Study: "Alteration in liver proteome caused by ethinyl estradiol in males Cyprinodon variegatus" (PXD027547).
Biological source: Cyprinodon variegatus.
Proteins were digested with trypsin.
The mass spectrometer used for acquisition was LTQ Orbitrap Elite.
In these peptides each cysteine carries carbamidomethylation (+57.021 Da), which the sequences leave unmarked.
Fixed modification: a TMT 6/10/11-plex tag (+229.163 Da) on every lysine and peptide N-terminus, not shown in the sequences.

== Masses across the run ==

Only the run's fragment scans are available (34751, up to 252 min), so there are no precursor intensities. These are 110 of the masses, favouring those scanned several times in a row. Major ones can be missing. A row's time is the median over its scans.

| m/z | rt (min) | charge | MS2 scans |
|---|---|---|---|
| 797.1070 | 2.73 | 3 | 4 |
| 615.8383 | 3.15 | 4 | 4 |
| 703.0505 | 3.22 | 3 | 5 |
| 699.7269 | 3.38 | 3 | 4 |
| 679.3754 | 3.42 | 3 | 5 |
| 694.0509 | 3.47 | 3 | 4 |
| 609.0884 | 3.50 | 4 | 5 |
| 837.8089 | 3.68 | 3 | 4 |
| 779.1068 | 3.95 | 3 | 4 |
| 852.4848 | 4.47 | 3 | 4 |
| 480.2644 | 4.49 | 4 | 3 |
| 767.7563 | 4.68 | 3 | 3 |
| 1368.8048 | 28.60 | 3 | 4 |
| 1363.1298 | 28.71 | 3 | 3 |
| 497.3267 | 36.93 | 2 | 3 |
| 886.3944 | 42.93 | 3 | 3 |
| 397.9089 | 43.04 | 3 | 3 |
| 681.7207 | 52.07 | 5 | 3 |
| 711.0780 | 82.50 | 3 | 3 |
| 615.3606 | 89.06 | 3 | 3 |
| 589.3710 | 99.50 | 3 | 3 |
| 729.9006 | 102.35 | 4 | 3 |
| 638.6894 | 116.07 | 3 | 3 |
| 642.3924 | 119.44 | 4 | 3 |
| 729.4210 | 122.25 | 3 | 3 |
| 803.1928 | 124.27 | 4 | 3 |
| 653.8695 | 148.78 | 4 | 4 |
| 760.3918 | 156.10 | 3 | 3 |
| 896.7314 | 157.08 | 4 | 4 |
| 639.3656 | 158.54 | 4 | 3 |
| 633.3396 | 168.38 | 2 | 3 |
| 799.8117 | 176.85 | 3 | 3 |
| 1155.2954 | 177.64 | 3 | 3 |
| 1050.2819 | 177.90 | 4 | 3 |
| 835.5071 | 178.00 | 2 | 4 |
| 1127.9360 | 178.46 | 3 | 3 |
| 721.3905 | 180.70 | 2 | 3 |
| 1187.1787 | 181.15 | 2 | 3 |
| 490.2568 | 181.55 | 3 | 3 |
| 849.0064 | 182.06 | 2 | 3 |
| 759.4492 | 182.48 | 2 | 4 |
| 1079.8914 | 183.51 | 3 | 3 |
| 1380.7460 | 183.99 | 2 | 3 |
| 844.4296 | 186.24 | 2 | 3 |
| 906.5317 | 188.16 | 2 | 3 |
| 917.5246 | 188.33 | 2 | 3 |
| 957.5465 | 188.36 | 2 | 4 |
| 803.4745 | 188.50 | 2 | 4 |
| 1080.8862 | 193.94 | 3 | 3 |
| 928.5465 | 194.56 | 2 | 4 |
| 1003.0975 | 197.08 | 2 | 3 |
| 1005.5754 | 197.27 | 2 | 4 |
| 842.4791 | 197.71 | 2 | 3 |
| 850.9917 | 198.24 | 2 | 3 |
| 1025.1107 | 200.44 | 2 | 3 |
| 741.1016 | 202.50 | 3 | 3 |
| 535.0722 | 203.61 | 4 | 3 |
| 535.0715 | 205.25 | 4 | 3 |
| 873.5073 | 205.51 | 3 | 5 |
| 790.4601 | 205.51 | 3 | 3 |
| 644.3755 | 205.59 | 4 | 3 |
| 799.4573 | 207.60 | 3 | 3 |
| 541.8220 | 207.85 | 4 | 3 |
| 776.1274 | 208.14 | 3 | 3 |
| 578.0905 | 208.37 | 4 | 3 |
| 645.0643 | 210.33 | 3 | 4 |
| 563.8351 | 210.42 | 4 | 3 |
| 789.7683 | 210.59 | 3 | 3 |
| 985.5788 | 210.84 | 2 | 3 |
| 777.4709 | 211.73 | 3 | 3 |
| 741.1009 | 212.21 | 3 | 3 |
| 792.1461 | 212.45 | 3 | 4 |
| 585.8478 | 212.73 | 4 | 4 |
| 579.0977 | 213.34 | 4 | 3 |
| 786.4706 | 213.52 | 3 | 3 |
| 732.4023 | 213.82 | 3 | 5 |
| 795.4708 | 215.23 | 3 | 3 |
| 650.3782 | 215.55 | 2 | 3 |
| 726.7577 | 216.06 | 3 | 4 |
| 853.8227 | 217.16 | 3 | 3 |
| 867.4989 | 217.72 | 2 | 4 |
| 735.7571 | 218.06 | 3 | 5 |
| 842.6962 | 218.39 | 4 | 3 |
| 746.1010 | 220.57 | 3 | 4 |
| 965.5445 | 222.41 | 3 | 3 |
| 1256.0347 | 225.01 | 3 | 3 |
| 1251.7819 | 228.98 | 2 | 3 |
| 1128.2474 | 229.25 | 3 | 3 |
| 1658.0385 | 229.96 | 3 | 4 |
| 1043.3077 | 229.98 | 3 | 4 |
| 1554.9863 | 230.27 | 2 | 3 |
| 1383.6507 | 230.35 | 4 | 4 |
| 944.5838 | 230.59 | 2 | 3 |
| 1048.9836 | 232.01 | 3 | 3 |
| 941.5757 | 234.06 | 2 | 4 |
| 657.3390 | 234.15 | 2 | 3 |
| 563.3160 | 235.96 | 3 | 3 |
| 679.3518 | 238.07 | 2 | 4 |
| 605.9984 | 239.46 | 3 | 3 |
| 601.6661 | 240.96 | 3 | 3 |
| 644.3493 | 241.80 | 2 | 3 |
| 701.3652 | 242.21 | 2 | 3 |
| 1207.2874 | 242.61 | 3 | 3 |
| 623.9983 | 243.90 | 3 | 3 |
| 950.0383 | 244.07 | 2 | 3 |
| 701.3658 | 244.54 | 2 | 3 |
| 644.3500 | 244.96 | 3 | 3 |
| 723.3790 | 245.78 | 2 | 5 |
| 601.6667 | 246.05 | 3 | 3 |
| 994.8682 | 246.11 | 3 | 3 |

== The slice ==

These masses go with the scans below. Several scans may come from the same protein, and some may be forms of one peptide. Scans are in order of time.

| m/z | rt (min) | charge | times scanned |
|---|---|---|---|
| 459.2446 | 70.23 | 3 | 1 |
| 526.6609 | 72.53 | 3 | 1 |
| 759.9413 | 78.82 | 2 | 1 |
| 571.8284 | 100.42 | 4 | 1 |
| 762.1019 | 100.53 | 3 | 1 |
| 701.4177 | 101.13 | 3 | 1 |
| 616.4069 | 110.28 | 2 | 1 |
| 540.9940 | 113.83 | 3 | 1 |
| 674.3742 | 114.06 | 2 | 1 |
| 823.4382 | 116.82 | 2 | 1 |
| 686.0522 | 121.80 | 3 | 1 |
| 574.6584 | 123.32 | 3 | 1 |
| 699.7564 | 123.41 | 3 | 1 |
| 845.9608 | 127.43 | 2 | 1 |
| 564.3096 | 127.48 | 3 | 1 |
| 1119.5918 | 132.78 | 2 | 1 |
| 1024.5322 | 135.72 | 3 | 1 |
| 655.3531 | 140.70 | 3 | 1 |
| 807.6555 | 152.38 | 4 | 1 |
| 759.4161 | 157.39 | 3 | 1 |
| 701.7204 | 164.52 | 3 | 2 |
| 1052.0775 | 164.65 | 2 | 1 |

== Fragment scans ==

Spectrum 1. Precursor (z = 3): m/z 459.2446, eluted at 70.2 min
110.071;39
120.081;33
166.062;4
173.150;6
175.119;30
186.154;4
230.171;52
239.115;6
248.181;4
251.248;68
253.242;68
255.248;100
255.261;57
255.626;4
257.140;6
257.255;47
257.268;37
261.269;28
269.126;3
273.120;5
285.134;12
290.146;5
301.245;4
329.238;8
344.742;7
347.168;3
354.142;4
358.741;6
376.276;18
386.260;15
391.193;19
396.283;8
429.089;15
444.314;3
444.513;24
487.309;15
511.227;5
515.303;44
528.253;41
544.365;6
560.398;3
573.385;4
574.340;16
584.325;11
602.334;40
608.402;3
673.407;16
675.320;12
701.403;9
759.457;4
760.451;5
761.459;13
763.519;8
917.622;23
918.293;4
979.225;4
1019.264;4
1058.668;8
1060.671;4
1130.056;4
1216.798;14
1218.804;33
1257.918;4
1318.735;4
What it could be:
1. VGESVFHTDR: near certain, 99%
Fragment matches:
- 110.071: imm. H
- 120.081: imm. F
- 175.119: y1
- 230.171: tag ion
- 255.626: y4-H2O(2+)
- 273.120: y2-NH3
- 290.146: y2
- 301.245: a1
- 329.238: b1
- 354.142: int(HTD)
- 386.260: b2
- 391.193: y3
- 487.309: a3
- 511.227: y4-NH3
- 515.303: b3
- 528.253: y4
- 574.340: a4
- 584.325: b4-H2O
- 602.334: b4
- 673.407: a5
- 675.320: y5
- 701.403: b5

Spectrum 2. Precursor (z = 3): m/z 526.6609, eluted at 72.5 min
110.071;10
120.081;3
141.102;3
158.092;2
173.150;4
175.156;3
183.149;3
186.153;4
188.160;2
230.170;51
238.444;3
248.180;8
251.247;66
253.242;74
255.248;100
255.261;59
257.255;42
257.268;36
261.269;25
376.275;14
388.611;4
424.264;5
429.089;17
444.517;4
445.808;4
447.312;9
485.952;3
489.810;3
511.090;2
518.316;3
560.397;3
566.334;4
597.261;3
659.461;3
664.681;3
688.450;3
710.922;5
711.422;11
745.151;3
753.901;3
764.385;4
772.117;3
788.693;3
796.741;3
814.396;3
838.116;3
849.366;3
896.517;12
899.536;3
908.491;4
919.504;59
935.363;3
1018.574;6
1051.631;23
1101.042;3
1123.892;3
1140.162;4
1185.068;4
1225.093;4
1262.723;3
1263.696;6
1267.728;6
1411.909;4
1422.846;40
What it could be:
1. KGCDVLAK: very likely, 90%
Fragment matches:
- 230.170: tag ion
- 376.275: y1
- 447.312: y2
- 560.397: y3
- 566.334: b6(2+)
- 659.461: y4
- 919.504: b4
- 1018.574: b5

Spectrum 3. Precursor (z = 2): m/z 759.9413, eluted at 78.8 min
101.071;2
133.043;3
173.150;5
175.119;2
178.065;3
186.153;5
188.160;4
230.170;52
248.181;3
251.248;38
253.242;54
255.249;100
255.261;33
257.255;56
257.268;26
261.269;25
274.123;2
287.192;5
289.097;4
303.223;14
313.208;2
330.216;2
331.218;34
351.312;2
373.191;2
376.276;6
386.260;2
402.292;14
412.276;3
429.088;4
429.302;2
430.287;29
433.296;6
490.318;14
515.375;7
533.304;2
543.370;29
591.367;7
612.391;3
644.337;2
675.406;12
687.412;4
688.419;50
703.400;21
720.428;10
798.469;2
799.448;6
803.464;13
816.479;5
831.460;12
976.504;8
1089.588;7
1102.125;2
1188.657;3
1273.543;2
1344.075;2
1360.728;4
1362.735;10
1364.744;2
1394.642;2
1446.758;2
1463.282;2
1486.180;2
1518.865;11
What it could be:
1. TVLCQPTGGK: near certain, 99%
Fragment matches:
- 101.071: imm. Q
- 133.043: imm. C(cam)
- 230.170: tag ion
- 303.223: a1
- 331.218: b1
- 373.191: int(VLC)
- 376.276: y1
- 402.292: a2
- 412.276: b2-H2O
- 430.287: b2
- 433.296: y2
- 490.318: y3
- 515.375: a3
- 543.370: b3
- 591.367: y4
- 675.406: a4
- 688.419: y5
- 703.400: b4
- 798.469: y6-H2O
- 799.448: y6-NH3
- 803.464: a5
- 816.479: y6
- 831.460: b5
- 976.504: y7
- 1089.588: y8
- 1188.657: y9
- 1518.865: precursor

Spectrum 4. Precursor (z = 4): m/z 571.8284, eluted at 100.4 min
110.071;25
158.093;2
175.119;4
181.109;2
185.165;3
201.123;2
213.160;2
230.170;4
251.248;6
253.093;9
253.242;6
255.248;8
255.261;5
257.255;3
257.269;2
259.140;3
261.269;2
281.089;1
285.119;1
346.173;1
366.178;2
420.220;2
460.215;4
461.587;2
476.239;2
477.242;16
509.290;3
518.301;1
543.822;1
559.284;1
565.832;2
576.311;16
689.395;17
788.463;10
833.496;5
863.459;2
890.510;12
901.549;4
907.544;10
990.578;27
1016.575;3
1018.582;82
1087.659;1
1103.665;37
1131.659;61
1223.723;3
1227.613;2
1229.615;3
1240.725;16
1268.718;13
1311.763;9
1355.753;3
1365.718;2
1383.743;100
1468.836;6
What it could be:
1. MDKGQIHDIVLVGGSTR: very likely, 95%
Fragment matches:
- 110.071: imm. H
- 158.093: y1-NH3
- 175.119: y1
- 185.165: int(IV-CO)
- 213.160: int(IV)
- 230.170: tag ion
- 253.093: int(HD)
- 259.140: y2-NH3
- 346.173: y3-NH3
- 366.178: int(IHD)
- 420.220: y4
- 460.215: y5-NH3
- 476.239: b2
- 477.242: y5
- 559.284: y6-NH3
- 576.311: y6
- 689.395: y7
- 788.463: y8
- 833.496: b3
- 890.510: b4
- 901.549: y9
- 990.578: a5
- 1016.575: y10
- 1018.582: b5
- 1103.665: a6
- 1131.659: b6
- 1240.725: a7
- 1268.718: b7
- 1355.753: a8
- 1383.743: b8

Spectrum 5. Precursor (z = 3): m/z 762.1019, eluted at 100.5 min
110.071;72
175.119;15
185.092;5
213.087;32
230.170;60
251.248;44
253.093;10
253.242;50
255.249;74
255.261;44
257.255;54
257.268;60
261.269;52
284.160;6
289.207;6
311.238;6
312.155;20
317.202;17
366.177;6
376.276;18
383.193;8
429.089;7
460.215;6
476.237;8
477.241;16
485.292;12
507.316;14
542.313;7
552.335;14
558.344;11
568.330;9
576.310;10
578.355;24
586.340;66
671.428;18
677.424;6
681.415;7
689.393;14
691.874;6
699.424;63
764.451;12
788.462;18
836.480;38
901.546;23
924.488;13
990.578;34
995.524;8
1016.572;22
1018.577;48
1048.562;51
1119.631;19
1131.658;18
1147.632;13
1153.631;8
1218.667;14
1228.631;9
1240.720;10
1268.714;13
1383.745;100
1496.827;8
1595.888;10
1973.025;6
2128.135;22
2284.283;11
Same neutral mass as scan 4, in a different charge state and at about the same time. Recurring here: scan 4's b8, y1, y5, y6, y7, y8, y9 and y10.
What it could be:
1. MDKGQIHDIVLVGGSTR: near certain, 98%
Fragment matches:
- 110.071: imm. H
- 175.119: y1
- 230.170: tag ion
- 366.177: int(IHD)
- 460.215: y5-NH3
- 476.237: b2
- 477.241: y5
- 576.310: y6
- 689.393: y7
- 788.462: y8
- 901.546: y9
- 990.578: a5
- 1016.572: y10
- 1018.577: b5
- 1131.658: b6
- 1153.631: y11
- 1240.720: a7
- 1268.714: b7
- 1383.745: b8
- 1496.827: b9
- 1595.888: b10
- 2284.283: precursor

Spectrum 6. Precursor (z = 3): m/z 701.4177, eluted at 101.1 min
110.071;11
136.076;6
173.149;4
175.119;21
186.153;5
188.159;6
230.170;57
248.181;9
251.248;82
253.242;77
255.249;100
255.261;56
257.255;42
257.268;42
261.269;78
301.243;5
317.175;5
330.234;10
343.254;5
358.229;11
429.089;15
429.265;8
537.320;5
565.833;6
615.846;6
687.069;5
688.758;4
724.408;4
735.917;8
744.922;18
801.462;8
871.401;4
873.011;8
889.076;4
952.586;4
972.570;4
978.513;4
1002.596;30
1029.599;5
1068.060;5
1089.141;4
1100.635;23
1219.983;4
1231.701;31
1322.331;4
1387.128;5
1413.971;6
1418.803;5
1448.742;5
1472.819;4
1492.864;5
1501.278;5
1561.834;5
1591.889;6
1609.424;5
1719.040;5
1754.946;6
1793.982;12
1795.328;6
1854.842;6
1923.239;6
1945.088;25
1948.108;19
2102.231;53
What it could be:
1. QATKDAGTISGLNVLR: near certain, 99%
Fragment matches:
- 175.119: y1
- 230.170: tag ion
- 330.234: a1
- 358.229: b1
- 429.265: b2
- 537.320: b6(2+)
- 565.833: b7(2+)
- 735.917: b11-H2O(2+)
- 744.922: b11(2+)
- 801.462: b12(2+)
- 873.011: y15(2+)
- 972.570: y9
- 1002.596: b5
- 1029.599: y10
- 1100.635: y11
- 1231.701: b8
- 2102.231: precursor

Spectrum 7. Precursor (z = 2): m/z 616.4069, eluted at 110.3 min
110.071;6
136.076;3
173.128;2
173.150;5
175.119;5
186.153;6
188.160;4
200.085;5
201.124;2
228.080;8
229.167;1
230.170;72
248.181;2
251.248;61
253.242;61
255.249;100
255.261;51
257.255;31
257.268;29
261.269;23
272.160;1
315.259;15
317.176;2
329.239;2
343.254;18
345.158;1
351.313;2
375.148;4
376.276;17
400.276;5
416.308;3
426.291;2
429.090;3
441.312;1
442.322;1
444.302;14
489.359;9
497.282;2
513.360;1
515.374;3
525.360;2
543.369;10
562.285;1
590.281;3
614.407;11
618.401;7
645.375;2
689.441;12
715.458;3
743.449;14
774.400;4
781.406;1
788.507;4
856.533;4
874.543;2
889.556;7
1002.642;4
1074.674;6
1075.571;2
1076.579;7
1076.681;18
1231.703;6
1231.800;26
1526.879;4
What it could be:
1. LTVAELK: near certain, 99%
Fragment matches:
- 230.170: tag ion
- 272.160: int(TVA)
- 315.259: a1
- 343.254: b1
- 376.276: y1
- 416.308: a2
- 426.291: b2-H2O
- 444.302: b2
- 489.359: y2
- 515.374: a3
- 525.360: b3-H2O
- 543.369: b3
- 614.407: b4
- 618.401: y3
- 689.441: y4
- 715.458: a5
- 743.449: b5
- 788.507: y5
- 856.533: b6
- 889.556: y6
- 1231.800: precursor

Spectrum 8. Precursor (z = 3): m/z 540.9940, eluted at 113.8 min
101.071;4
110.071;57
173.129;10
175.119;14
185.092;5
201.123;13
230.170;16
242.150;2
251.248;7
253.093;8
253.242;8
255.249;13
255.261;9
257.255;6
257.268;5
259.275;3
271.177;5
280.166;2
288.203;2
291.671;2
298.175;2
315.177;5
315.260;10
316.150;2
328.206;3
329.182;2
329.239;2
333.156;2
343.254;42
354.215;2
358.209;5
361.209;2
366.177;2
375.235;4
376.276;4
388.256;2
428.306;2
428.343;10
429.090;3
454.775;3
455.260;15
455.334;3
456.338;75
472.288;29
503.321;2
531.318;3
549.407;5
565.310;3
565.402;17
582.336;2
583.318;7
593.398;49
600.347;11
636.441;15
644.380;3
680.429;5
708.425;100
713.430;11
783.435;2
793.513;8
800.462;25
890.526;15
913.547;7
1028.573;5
What it could be:
1. LIHDISLQPSLR: near certain, 99%
Fragment matches:
- 101.071: imm. Q
- 110.071: imm. H
- 173.129: int(IS-CO)
- 175.119: y1
- 185.092: int(PS)
- 201.123: int(IS)
- 230.170: tag ion
- 242.150: int(LQ)
- 253.093: int(HD)
- 271.177: y2-NH3
- 280.166: int(PSL-H2O)
- 288.203: y2
- 291.671: y5-H2O(2+)
- 298.175: int(PSL)
- 315.260: a1
- 316.150: int(DIS)
- 329.182: int(SLQ)
- 343.254: b1
- 358.209: y3-NH3
- 366.177: int(IHD)
- 375.235: y3
- 428.343: a2
- 454.775: b6(2+)
- 455.260: y4-NH3
- 456.338: b2
- 472.288: y4
- 565.402: a3
- 582.336: y5-H2O
- 583.318: y10(2+)
- 593.398: b3
- 600.347: y5
- 680.429: a4
- 708.425: b4
- 713.430: y6
- 783.435: y7-NH3
- 800.462: y7
- 890.526: b6-H2O
- 913.547: y8
- 1028.573: y9

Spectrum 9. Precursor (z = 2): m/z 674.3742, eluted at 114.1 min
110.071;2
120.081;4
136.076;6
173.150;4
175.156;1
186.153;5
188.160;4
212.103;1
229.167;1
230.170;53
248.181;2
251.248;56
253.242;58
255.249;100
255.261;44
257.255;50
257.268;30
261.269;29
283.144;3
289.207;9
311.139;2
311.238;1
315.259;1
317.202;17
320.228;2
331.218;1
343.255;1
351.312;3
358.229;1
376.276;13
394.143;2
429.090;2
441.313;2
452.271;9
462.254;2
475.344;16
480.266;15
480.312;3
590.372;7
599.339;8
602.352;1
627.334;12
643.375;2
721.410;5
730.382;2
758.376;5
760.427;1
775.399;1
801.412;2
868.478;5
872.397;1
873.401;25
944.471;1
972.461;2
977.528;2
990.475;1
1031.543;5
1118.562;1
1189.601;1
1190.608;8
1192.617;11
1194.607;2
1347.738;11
What it could be:
1. SYFMDVK: near certain, 99%
Fragment matches:
- 120.081: imm. F
- 136.076: imm. Y
- 230.170: tag ion
- 289.207: a1
- 317.202: b1
- 376.276: y1
- 394.143: int(FMD)
- 452.271: a2
- 462.254: b2-H2O
- 475.344: y2
- 480.266: b2
- 590.372: y3
- 599.339: a3
- 627.334: b3
- 721.410: y4
- 730.382: a4
- 758.376: b4
- 868.478: y5
- 873.401: b5
- 944.471: a6
- 972.461: b6
- 1031.543: y6
- 1347.738: precursor

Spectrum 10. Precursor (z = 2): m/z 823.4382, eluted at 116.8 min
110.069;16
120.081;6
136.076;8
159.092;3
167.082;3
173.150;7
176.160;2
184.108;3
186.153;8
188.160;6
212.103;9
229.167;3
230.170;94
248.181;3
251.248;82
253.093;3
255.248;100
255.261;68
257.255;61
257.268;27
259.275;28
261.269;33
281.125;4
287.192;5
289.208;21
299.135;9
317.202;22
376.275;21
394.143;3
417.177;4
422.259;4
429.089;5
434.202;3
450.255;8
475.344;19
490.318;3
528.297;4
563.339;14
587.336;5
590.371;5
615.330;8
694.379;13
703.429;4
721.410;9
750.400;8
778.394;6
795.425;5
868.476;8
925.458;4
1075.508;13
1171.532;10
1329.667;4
Compared with scan 9, this peptide measures about 298.13 Da heavier. The peaks in common include that scan's b1, y1, y2, y3, y4 and y5. Shifted by that mass: that scan's b2 to 778.394 (b5 here), b3 to 925.458 (b6 here), b5 to 1171.532 (b8 here), y6 to 1329.667 (y9 here).
What it could be:
1. SPNSYFMDVK: near certain, 99%
Fragment matches:
- 120.081: imm. F
- 136.076: imm. Y
- 230.170: tag ion
- 289.208: a1
- 317.202: b1
- 376.275: y1
- 475.344: y2
- 528.297: b3
- 587.336: a4
- 590.371: y3
- 615.330: b4
- 721.410: y4
- 750.400: a5
- 778.394: b5
- 868.476: y5
- 925.458: b6
- 1171.532: b8
- 1329.667: y9

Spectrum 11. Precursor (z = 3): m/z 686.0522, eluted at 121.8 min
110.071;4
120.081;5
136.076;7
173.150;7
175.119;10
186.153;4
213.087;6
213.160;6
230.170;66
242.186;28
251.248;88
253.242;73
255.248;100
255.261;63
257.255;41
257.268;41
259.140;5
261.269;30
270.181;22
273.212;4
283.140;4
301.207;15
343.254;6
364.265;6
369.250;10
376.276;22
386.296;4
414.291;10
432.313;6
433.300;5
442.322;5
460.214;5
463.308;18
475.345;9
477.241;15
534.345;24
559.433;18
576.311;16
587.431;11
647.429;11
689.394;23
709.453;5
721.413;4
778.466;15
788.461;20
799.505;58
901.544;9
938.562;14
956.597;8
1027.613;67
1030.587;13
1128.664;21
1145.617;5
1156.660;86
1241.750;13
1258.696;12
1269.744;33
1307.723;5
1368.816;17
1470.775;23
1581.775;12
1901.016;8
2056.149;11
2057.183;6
Compared with scan 9, this peptide measures about 708.40 Da heavier. The peaks in common include that scan's y1, y2 and y4.
What it could be:
1. LVQRPDSYFMDVK: likely, 65%
Fragment matches:
- 120.081: imm. F
- 136.076: imm. Y
- 230.170: tag ion
- 343.254: b1
- 376.276: y1
- 442.322: b2
- 475.345: y2
- 709.453: b4-NH3
- 721.413: y4
- 938.562: b6
Probable second peptide in the scan: KPDIDEIVLVGGSTR/3 at m/z 686.41, with y1 175.119, y5 477.241, y6 576.311, y7 689.394, y8 788.461, b3 799.505, y9 901.544, b5 1027.613, y10 1030.587, y11 1145.617, b6 1156.660, y12 1258.696, b7 1269.744, b8 1368.816, y14 1470.775

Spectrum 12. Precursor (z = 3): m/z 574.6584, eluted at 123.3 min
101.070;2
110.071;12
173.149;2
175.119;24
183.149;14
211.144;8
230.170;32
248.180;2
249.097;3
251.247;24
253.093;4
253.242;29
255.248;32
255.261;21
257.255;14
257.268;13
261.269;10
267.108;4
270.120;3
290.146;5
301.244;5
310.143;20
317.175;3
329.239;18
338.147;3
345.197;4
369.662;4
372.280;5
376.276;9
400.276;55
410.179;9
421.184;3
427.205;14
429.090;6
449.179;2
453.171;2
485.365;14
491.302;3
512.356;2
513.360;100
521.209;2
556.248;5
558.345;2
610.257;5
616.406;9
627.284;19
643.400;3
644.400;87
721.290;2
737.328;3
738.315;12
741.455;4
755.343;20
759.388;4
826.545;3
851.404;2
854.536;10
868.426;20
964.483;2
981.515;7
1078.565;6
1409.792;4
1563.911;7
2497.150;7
What it could be:
1. VALMPLLQAEHDR: near certain, 99%
Fragment matches:
- 101.070: imm. Q
- 110.071: imm. H
- 175.119: y1
- 183.149: int(PL-CO)
- 211.144: int(PL)
- 230.170: tag ion
- 249.097: int(EH-H2O)
- 253.093: int(HD)
- 267.108: int(EH)
- 290.146: y2
- 301.244: a1
- 329.239: b1
- 338.147: int(AEH)
- 369.662: y6-NH3(2+)
- 372.280: a2
- 400.276: b2
- 410.179: y3-NH3
- 427.205: y3
- 453.171: int(AEHD)
- 485.365: a3
- 513.360: b3
- 556.248: y4
- 610.257: y5-NH3
- 616.406: a4
- 627.284: y5
- 644.400: b4
- 737.328: y6-H2O
- 738.315: y6-NH3
- 741.455: b5
- 755.343: y6
- 826.545: a6
- 851.404: y7-NH3
- 854.536: b6
- 868.426: y7
- 964.483: y8-NH3
- 981.515: y8
- 1078.565: y9

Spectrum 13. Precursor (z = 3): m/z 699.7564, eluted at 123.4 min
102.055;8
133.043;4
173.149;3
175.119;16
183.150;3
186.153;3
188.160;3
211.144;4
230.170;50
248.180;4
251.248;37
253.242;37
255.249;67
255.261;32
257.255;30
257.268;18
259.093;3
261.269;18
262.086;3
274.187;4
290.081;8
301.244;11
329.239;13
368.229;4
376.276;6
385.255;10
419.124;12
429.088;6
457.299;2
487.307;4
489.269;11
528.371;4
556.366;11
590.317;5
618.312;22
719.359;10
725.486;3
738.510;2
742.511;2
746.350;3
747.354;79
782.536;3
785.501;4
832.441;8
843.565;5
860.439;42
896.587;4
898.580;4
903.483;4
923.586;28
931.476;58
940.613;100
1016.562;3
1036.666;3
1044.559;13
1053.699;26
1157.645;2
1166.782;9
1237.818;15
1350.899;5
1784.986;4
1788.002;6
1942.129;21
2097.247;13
What it could be:
1. VCEEIAIIPTKPLR: near certain, 99%
Fragment matches:
- 102.055: imm. E
- 133.043: imm. C(cam)
- 175.119: y1
- 183.150: int(IP-CO)
- 211.144: int(IP)
- 230.170: tag ion
- 259.093: int(EE)
- 262.086: int(CE-CO)
- 290.081: int(CE)
- 301.244: a1
- 329.239: b1
- 368.229: y3-NH3
- 385.255: y3
- 419.124: int(CEE)
- 489.269: b2
- 556.366: int(PTK)
- 590.317: a3
- 618.312: b3
- 719.359: a4
- 725.486: y4-NH3
- 742.511: y4
- 747.354: b4
- 832.441: a5
- 843.565: y5
- 860.439: b5
- 903.483: a6
- 923.586: y6-NH3
- 931.476: b6
- 940.613: y6
- 1016.562: a7
- 1036.666: y7-NH3
- 1044.559: b7
- 1053.699: y7
- 1157.645: b8
- 1166.782: y8
- 1237.818: y9
- 1350.899: y10
- 2097.247: precursor

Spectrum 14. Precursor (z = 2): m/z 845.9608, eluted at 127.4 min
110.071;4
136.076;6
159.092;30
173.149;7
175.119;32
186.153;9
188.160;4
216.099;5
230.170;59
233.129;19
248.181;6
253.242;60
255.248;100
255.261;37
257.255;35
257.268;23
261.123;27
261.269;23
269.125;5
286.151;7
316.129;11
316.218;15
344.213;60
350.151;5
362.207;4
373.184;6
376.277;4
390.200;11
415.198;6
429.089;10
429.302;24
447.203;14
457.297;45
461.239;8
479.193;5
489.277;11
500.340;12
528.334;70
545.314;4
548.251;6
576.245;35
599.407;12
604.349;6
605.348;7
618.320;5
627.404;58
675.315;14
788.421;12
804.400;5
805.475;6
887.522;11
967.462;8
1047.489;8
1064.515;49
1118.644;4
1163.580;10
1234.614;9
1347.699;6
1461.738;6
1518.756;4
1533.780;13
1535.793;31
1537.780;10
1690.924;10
What it could be:
1. NLAVPYWEVSQR: near certain, 99%
Fragment matches:
- 136.076: imm. Y
- 159.092: imm. W
- 175.119: y1
- 216.099: int(SQ)
- 230.170: tag ion
- 233.129: int(PY-CO)
- 261.123: int(PY)
- 286.151: y2-NH3
- 316.129: int(WE)
- 316.218: a1
- 344.213: b1
- 350.151: int(YW)
- 373.184: y3-NH3
- 415.198: int(WEV)
- 429.302: a2
- 447.203: int(PYW)
- 457.297: b2
- 479.193: int(YWE)
- 489.277: y4
- 500.340: a3
- 528.334: b3
- 576.245: int(PYWE)
- 599.407: a4
- 618.320: y5
- 627.404: b4
- 675.315: int(PYWEV)
- 804.400: y6
- 887.522: b6
- 967.462: y7
- 1047.489: y8-NH3
- 1064.515: y8
- 1163.580: y9
- 1234.614: y10
- 1347.699: y11

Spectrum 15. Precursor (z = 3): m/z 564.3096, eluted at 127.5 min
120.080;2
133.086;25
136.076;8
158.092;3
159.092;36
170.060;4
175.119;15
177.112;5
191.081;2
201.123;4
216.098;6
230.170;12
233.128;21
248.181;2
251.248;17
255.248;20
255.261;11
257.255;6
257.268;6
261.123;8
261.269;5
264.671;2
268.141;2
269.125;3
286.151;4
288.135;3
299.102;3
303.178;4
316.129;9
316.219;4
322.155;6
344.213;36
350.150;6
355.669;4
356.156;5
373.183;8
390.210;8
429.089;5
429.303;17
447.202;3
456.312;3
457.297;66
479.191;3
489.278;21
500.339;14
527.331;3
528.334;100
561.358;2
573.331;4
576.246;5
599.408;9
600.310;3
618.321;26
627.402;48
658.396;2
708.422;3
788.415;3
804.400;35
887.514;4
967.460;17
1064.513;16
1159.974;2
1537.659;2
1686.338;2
The same neutral mass as scan 14, at another charge and at about the same time. Shared peaks include that scan's b4, b6, y1, y4, y5, y6, y7 and y8.
What it could be:
1. NLAVPYWEVSQR: near certain, 99%
Fragment matches:
- 136.076: imm. Y
- 158.092: y1-NH3
- 159.092: imm. W
- 175.119: y1
- 216.098: int(SQ)
- 230.170: tag ion
- 233.128: int(PY-CO)
- 261.123: int(PY)
- 286.151: y2-NH3
- 288.135: int(WE-CO)
- 303.178: y2
- 316.129: int(WE)
- 316.219: a1
- 322.155: int(YW-CO)
- 344.213: b1
- 350.150: int(YW)
- 373.183: y3-NH3
- 390.210: y3
- 429.303: a2
- 447.202: int(PYW)
- 457.297: b2
- 479.191: int(YWE)
- 489.278: y4
- 500.339: a3
- 528.334: b3
- 576.246: int(PYWE)
- 599.408: a4
- 600.310: y5-H2O
- 618.321: y5
- 627.402: b4
- 804.400: y6
- 887.514: b6
- 967.460: y7
- 1064.513: y8

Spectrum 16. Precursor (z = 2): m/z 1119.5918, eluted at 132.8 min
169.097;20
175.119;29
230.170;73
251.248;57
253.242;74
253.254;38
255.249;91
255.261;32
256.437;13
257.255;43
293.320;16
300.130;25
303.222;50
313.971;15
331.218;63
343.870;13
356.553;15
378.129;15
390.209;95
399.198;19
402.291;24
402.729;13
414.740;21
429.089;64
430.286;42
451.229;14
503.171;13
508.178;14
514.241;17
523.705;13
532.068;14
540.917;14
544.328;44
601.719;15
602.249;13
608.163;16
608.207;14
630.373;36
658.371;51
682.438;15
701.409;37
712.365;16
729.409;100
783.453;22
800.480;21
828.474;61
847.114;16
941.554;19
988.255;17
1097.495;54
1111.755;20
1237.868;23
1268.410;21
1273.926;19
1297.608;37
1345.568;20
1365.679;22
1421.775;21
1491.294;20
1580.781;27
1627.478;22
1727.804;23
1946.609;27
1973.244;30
What it could be:
1. TVNNAVITVPAYFNDSQR: near certain, 99%
Fragment matches:
- 175.119: y1
- 230.170: tag ion
- 300.130: int(NNA)
- 303.222: a1
- 331.218: b1
- 390.209: y3
- 399.198: int(VNNA)
- 402.291: a2
- 430.286: b2
- 544.328: b3
- 602.249: y5-NH3
- 630.373: a4
- 658.371: b4
- 701.409: a5
- 729.409: b5
- 800.480: a6
- 828.474: b6
- 941.554: b7
- 1097.495: y9
- 1297.608: y11

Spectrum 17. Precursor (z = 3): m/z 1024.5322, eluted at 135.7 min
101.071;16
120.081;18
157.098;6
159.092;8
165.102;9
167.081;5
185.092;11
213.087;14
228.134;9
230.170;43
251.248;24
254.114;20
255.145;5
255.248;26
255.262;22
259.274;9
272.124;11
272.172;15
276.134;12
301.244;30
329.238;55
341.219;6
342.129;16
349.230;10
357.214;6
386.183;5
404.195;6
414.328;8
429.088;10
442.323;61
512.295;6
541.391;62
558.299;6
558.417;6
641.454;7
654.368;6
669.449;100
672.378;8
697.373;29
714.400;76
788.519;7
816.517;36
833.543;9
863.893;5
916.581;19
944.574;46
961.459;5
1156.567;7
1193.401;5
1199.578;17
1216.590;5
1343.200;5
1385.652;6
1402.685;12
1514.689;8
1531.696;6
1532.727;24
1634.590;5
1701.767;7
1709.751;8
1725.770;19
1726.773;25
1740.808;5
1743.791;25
What it could be:
1. VIVQFQPSSIPDEWGTTQDGQTRPR: near certain, 99%
Fragment matches:
- 101.071: imm. Q
- 120.081: imm. F
- 157.098: int(PS-CO)
- 159.092: imm. W
- 167.081: int(PS-H2O)
- 185.092: int(PS)
- 213.087: int(PD)
- 228.134: int(VQ)
- 230.170: tag ion
- 254.114: int(PSS-H2O)
- 255.145: y2-NH3
- 272.124: int(PSS)
- 272.172: y2
- 276.134: int(QF)
- 301.244: a1
- 329.238: b1
- 341.219: int(IVQ)
- 342.129: int(PDE)
- 404.195: int(QFQ)
- 414.328: a2
- 442.323: b2
- 512.295: y4-NH3
- 541.391: b3
- 641.454: a4
- 669.449: b4
- 697.373: y6-NH3
- 714.400: y6
- 788.519: a5
- 816.517: b5
- 863.893: y15-NH3(2+)
- 916.581: a6
- 944.574: b6
- 1199.578: y11-NH3
- 1385.652: y12-NH3
- 1402.685: y12
- 1514.689: y13-NH3
- 1726.773: y15-NH3
- 1743.791: y15

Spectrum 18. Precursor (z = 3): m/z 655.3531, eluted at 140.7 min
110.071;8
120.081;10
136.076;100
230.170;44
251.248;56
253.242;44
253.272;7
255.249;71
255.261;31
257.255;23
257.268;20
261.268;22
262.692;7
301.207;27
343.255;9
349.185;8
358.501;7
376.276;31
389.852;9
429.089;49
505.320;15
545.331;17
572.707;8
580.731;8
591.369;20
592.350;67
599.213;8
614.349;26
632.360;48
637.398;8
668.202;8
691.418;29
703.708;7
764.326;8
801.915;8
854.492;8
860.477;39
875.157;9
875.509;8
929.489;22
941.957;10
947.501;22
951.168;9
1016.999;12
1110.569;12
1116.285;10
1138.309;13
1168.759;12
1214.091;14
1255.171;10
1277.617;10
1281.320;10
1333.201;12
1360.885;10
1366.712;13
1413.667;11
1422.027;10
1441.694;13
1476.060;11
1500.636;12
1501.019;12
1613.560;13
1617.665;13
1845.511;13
What it could be:
1. APFSLDSYYVSEK: near certain, 99%
Fragment matches:
- 120.081: imm. F
- 136.076: imm. Y
- 230.170: tag ion
- 301.207: b1
- 376.276: y1
- 505.320: y2
- 545.331: b3
- 592.350: y3
- 614.349: b4-H2O
- 632.360: b4
- 691.418: y4
- 854.492: y5
- 860.477: b6
- 929.489: b7-H2O
- 947.501: b7
- 1110.569: b8

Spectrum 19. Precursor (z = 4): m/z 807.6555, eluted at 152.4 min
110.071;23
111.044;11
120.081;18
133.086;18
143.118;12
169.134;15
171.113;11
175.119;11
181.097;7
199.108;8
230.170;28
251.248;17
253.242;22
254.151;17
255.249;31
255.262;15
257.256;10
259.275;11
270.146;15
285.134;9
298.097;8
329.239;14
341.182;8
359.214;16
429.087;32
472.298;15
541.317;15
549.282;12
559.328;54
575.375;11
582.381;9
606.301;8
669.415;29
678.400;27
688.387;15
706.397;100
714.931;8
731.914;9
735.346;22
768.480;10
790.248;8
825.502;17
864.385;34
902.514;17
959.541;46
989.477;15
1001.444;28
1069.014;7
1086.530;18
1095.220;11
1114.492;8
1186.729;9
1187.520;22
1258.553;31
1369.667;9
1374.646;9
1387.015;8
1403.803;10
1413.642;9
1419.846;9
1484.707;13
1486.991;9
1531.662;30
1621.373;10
What it could be:
1. EISFPVGIAPTAFHCLAWHEGEMATAR: near certain, 99%
Fragment matches:
- 110.071: imm. H
- 120.081: imm. F
- 143.118: int(GI-CO)
- 171.113: int(GI)
- 175.119: y1
- 181.097: int(PT-H2O)
- 199.108: int(PT)
- 230.170: tag ion
- 254.151: int(PVG)
- 270.146: int(APT)
- 285.134: int(FH)
- 298.097: int(HC)
- 341.182: int(APTA)
- 359.214: b1
- 472.298: b2
- 541.317: b3-H2O
- 549.282: y5
- 559.328: b3
- 678.400: a4
- 688.387: b4-H2O
- 706.397: b4
- 735.346: y7
- 864.385: y8
- 902.514: b6
- 959.541: b7
- 1001.444: y9
- 1187.520: y10
- 1258.553: y11
- 1369.667: y25-H2O(2+)
- 1531.662: y13

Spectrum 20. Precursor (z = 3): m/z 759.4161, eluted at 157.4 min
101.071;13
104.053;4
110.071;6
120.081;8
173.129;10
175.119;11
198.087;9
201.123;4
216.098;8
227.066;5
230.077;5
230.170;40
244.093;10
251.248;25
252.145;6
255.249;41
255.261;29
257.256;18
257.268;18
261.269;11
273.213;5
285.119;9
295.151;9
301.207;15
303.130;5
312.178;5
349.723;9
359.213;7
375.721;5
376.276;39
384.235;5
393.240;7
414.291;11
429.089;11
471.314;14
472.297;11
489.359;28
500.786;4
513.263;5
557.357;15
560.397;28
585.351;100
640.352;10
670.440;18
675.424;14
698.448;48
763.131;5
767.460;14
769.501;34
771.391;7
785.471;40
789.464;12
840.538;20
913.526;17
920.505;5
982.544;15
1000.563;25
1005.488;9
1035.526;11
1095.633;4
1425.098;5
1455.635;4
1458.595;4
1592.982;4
What it could be:
1. ALGNISQSIQDMNDALK: near certain, 99%
Fragment matches:
- 101.071: imm. Q
- 104.053: imm. M
- 173.129: int(IS-CO)
- 198.087: int(SQ-H2O)
- 201.123: int(IS)
- 216.098: int(SQ)
- 230.077: int(ND)
- 230.170: tag ion
- 244.093: int(QD)
- 273.213: a1
- 285.119: int(SQS-H2O)
- 301.207: b1
- 303.130: int(SQS)
- 376.276: y1
- 414.291: b2
- 471.314: b3
- 489.359: y2
- 557.357: a4
- 560.397: y3
- 585.351: b4
- 675.424: y4
- 767.460: b6-H2O
- 785.471: b6
- 789.464: y5
- 913.526: b7
- 920.505: y6
- 982.544: b8-H2O
- 1000.563: b8
- 1035.526: y7
- 1095.633: b9-H2O

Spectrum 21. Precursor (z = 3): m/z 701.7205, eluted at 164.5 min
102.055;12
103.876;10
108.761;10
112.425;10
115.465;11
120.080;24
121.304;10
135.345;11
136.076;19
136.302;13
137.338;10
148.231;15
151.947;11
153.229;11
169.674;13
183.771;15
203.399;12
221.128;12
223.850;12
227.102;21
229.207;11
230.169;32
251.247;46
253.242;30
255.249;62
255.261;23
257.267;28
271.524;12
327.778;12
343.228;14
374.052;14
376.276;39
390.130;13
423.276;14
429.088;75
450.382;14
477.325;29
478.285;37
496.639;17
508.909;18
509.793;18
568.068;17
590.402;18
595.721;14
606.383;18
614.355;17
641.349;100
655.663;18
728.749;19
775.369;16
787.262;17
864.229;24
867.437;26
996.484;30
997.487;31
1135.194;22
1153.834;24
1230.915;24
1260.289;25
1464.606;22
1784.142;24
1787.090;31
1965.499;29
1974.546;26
What it could be:
1. TFYPEEISSMVLTK: near certain, 99%
Fragment matches:
- 102.055: imm. E
- 120.080: imm. F
- 136.076: imm. Y
- 230.169: tag ion
- 376.276: y1
- 477.325: y2
- 478.285: b2
- 590.402: y3
- 641.349: b3
- 867.437: b5
- 996.484: b6
- 997.487: b6 iso1

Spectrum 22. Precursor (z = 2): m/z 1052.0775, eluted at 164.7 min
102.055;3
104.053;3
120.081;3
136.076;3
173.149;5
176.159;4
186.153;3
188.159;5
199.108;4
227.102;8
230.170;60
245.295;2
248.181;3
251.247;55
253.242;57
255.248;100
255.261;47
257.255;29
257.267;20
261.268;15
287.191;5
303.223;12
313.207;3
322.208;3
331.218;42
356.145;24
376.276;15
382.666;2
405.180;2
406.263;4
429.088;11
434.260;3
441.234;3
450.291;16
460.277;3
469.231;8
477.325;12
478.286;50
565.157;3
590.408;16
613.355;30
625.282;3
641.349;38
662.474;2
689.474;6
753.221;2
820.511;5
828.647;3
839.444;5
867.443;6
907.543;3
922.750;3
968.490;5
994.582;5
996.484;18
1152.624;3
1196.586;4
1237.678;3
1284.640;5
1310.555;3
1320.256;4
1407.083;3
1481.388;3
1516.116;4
Same neutral mass as scan 21, at another charge and at about the same time. Shared peaks include scan 21's b2, b3, b5, b6, y1, y2 and y3.
What it could be:
1. TFYPEEISSMVLTK: near certain, 99%
Fragment matches:
- 102.055: imm. E
- 104.053: imm. M
- 120.081: imm. F
- 136.076: imm. Y
- 230.170: tag ion
- 303.223: a1
- 331.218: b1
- 356.145: int(PEE)
- 376.276: y1
- 405.180: int(SSMV)
- 450.291: a2
- 460.277: b2-H2O
- 469.231: int(PEEI)
- 477.325: y2
- 478.286: b2
- 590.408: y3
- 613.355: a3
- 641.349: b3
- 689.474: y4
- 820.511: y5
- 839.444: a5
- 867.443: b5
- 907.543: y6
- 968.490: a6
- 994.582: y7
- 996.484: b6

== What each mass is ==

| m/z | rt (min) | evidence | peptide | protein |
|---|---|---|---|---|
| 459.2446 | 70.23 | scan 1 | VGESVFHTDR | NADH dehydrogenase [ubiquinone] 1 alpha subcomplex subunit 13 (A0A3Q2DTT1) |
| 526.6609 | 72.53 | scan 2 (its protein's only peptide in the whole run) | KGCDVLAK | Probable ATP-dependent RNA helicase DDX23 (A0A3Q2FY64) (rests on one peptide) |
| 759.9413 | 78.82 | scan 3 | TVLCQPTGGK | 40S ribosomal protein S27 (A0A3Q2DJA4) |
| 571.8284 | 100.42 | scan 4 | MDKGQIHDIVLVGGSTR | Heat shock protein 8 (A0A3Q2C716) |
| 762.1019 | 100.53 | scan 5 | MDKGQIHDIVLVGGSTR | Heat shock protein 8 (A0A3Q2C716) |
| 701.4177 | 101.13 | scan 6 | QATKDAGTISGLNVLR | Heat shock protein 8 (A0A3Q2C716) |
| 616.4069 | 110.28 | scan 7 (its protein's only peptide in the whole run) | LTVAELK | Splicing factor 3b, subunit 2 (A0A3Q2DP68) (rests on one peptide) |
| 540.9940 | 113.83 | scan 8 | LIHDISLQPSLR | Indoleamine 2,3-dioxygenase 1 (A0A3Q2CRU4) |
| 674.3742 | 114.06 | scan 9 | SYFMDVK | 40S ribosomal protein S27 (A0A3Q2DJA4) |
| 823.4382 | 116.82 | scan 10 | SPNSYFMDVK | 40S ribosomal protein S27 (A0A3Q2DJA4) |
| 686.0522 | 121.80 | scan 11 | LVQRPDSYFMDVK (uncertain) | a variant or close relative of 40S ribosomal protein S27 (A0A3Q2DJA4), if the peptide is right |
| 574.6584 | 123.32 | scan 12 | VALMPLLQAEHDR | NADH dehydrogenase [ubiquinone] 1 alpha subcomplex subunit 13 (A0A3Q2DTT1) |
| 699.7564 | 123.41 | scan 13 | VCEEIAIIPTKPLR | Small ribosomal subunit protein eS17 (A0A3Q2DR79) |
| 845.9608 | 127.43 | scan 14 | NLAVPYWEVSQR | Indoleamine 2,3-dioxygenase 1 (A0A3Q2CRU4) |
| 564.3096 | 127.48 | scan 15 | NLAVPYWEVSQR | Indoleamine 2,3-dioxygenase 1 (A0A3Q2CRU4) |
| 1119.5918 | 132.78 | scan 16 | TVNNAVITVPAYFNDSQR | Heat shock protein 8 (A0A3Q2C716) |
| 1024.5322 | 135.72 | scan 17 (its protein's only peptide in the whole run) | VIVQFQPSSIPDEWGTTQDGQTRPR | SEC23 interacting protein (A0A3Q2CGC5) (rests on one peptide) |
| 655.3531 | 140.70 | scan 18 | APFSLDSYYVSEK | Indoleamine 2,3-dioxygenase 1 (A0A3Q2CRU4) |
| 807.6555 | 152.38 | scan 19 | EISFPVGIAPTAFHCLAWHEGEMATAR | (S)-2-hydroxy-acid oxidase (A0A3Q2FQI3) |
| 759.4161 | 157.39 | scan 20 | ALGNISQSIQDMNDALK | Indoleamine 2,3-dioxygenase 1 (A0A3Q2CRU4) |
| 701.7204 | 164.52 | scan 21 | TFYPEEISSMVLTK | Heat shock protein 8 (A0A3Q2C716) |
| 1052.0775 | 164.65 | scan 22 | TFYPEEISSMVLTK | Heat shock protein 8 (A0A3Q2C716) |

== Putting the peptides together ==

- Scans 1 and 12: 2 peptides of NADH dehydrogenase [ubiquinone] 1 alpha subcomplex subunit 13 (A0A3Q2DTT1). These scans cover residues 69-81 and 106-115 of its 144 residues.
- Scans 3, 9 and 10: 3 peptides of 40S ribosomal protein S27 (A0A3Q2DJA4). These scans cover residues 85-94 and 119-128 of its 142 residues. Scan 11 may belong here too.
- Scans 4, 5, 6, 16, 21 and 22: 4 peptides of Heat shock protein 8 (A0A3Q2C716). These scans cover residues 113-126, 138-171 and 326-342 of its 646 residues.
- Scans 8, 14, 15, 18 and 20: 4 peptides of Indoleamine 2,3-dioxygenase 1 (A0A3Q2CRU4). These scans cover residues 10-22, 108-119, 201-217 and 305-316 of its 417 residues.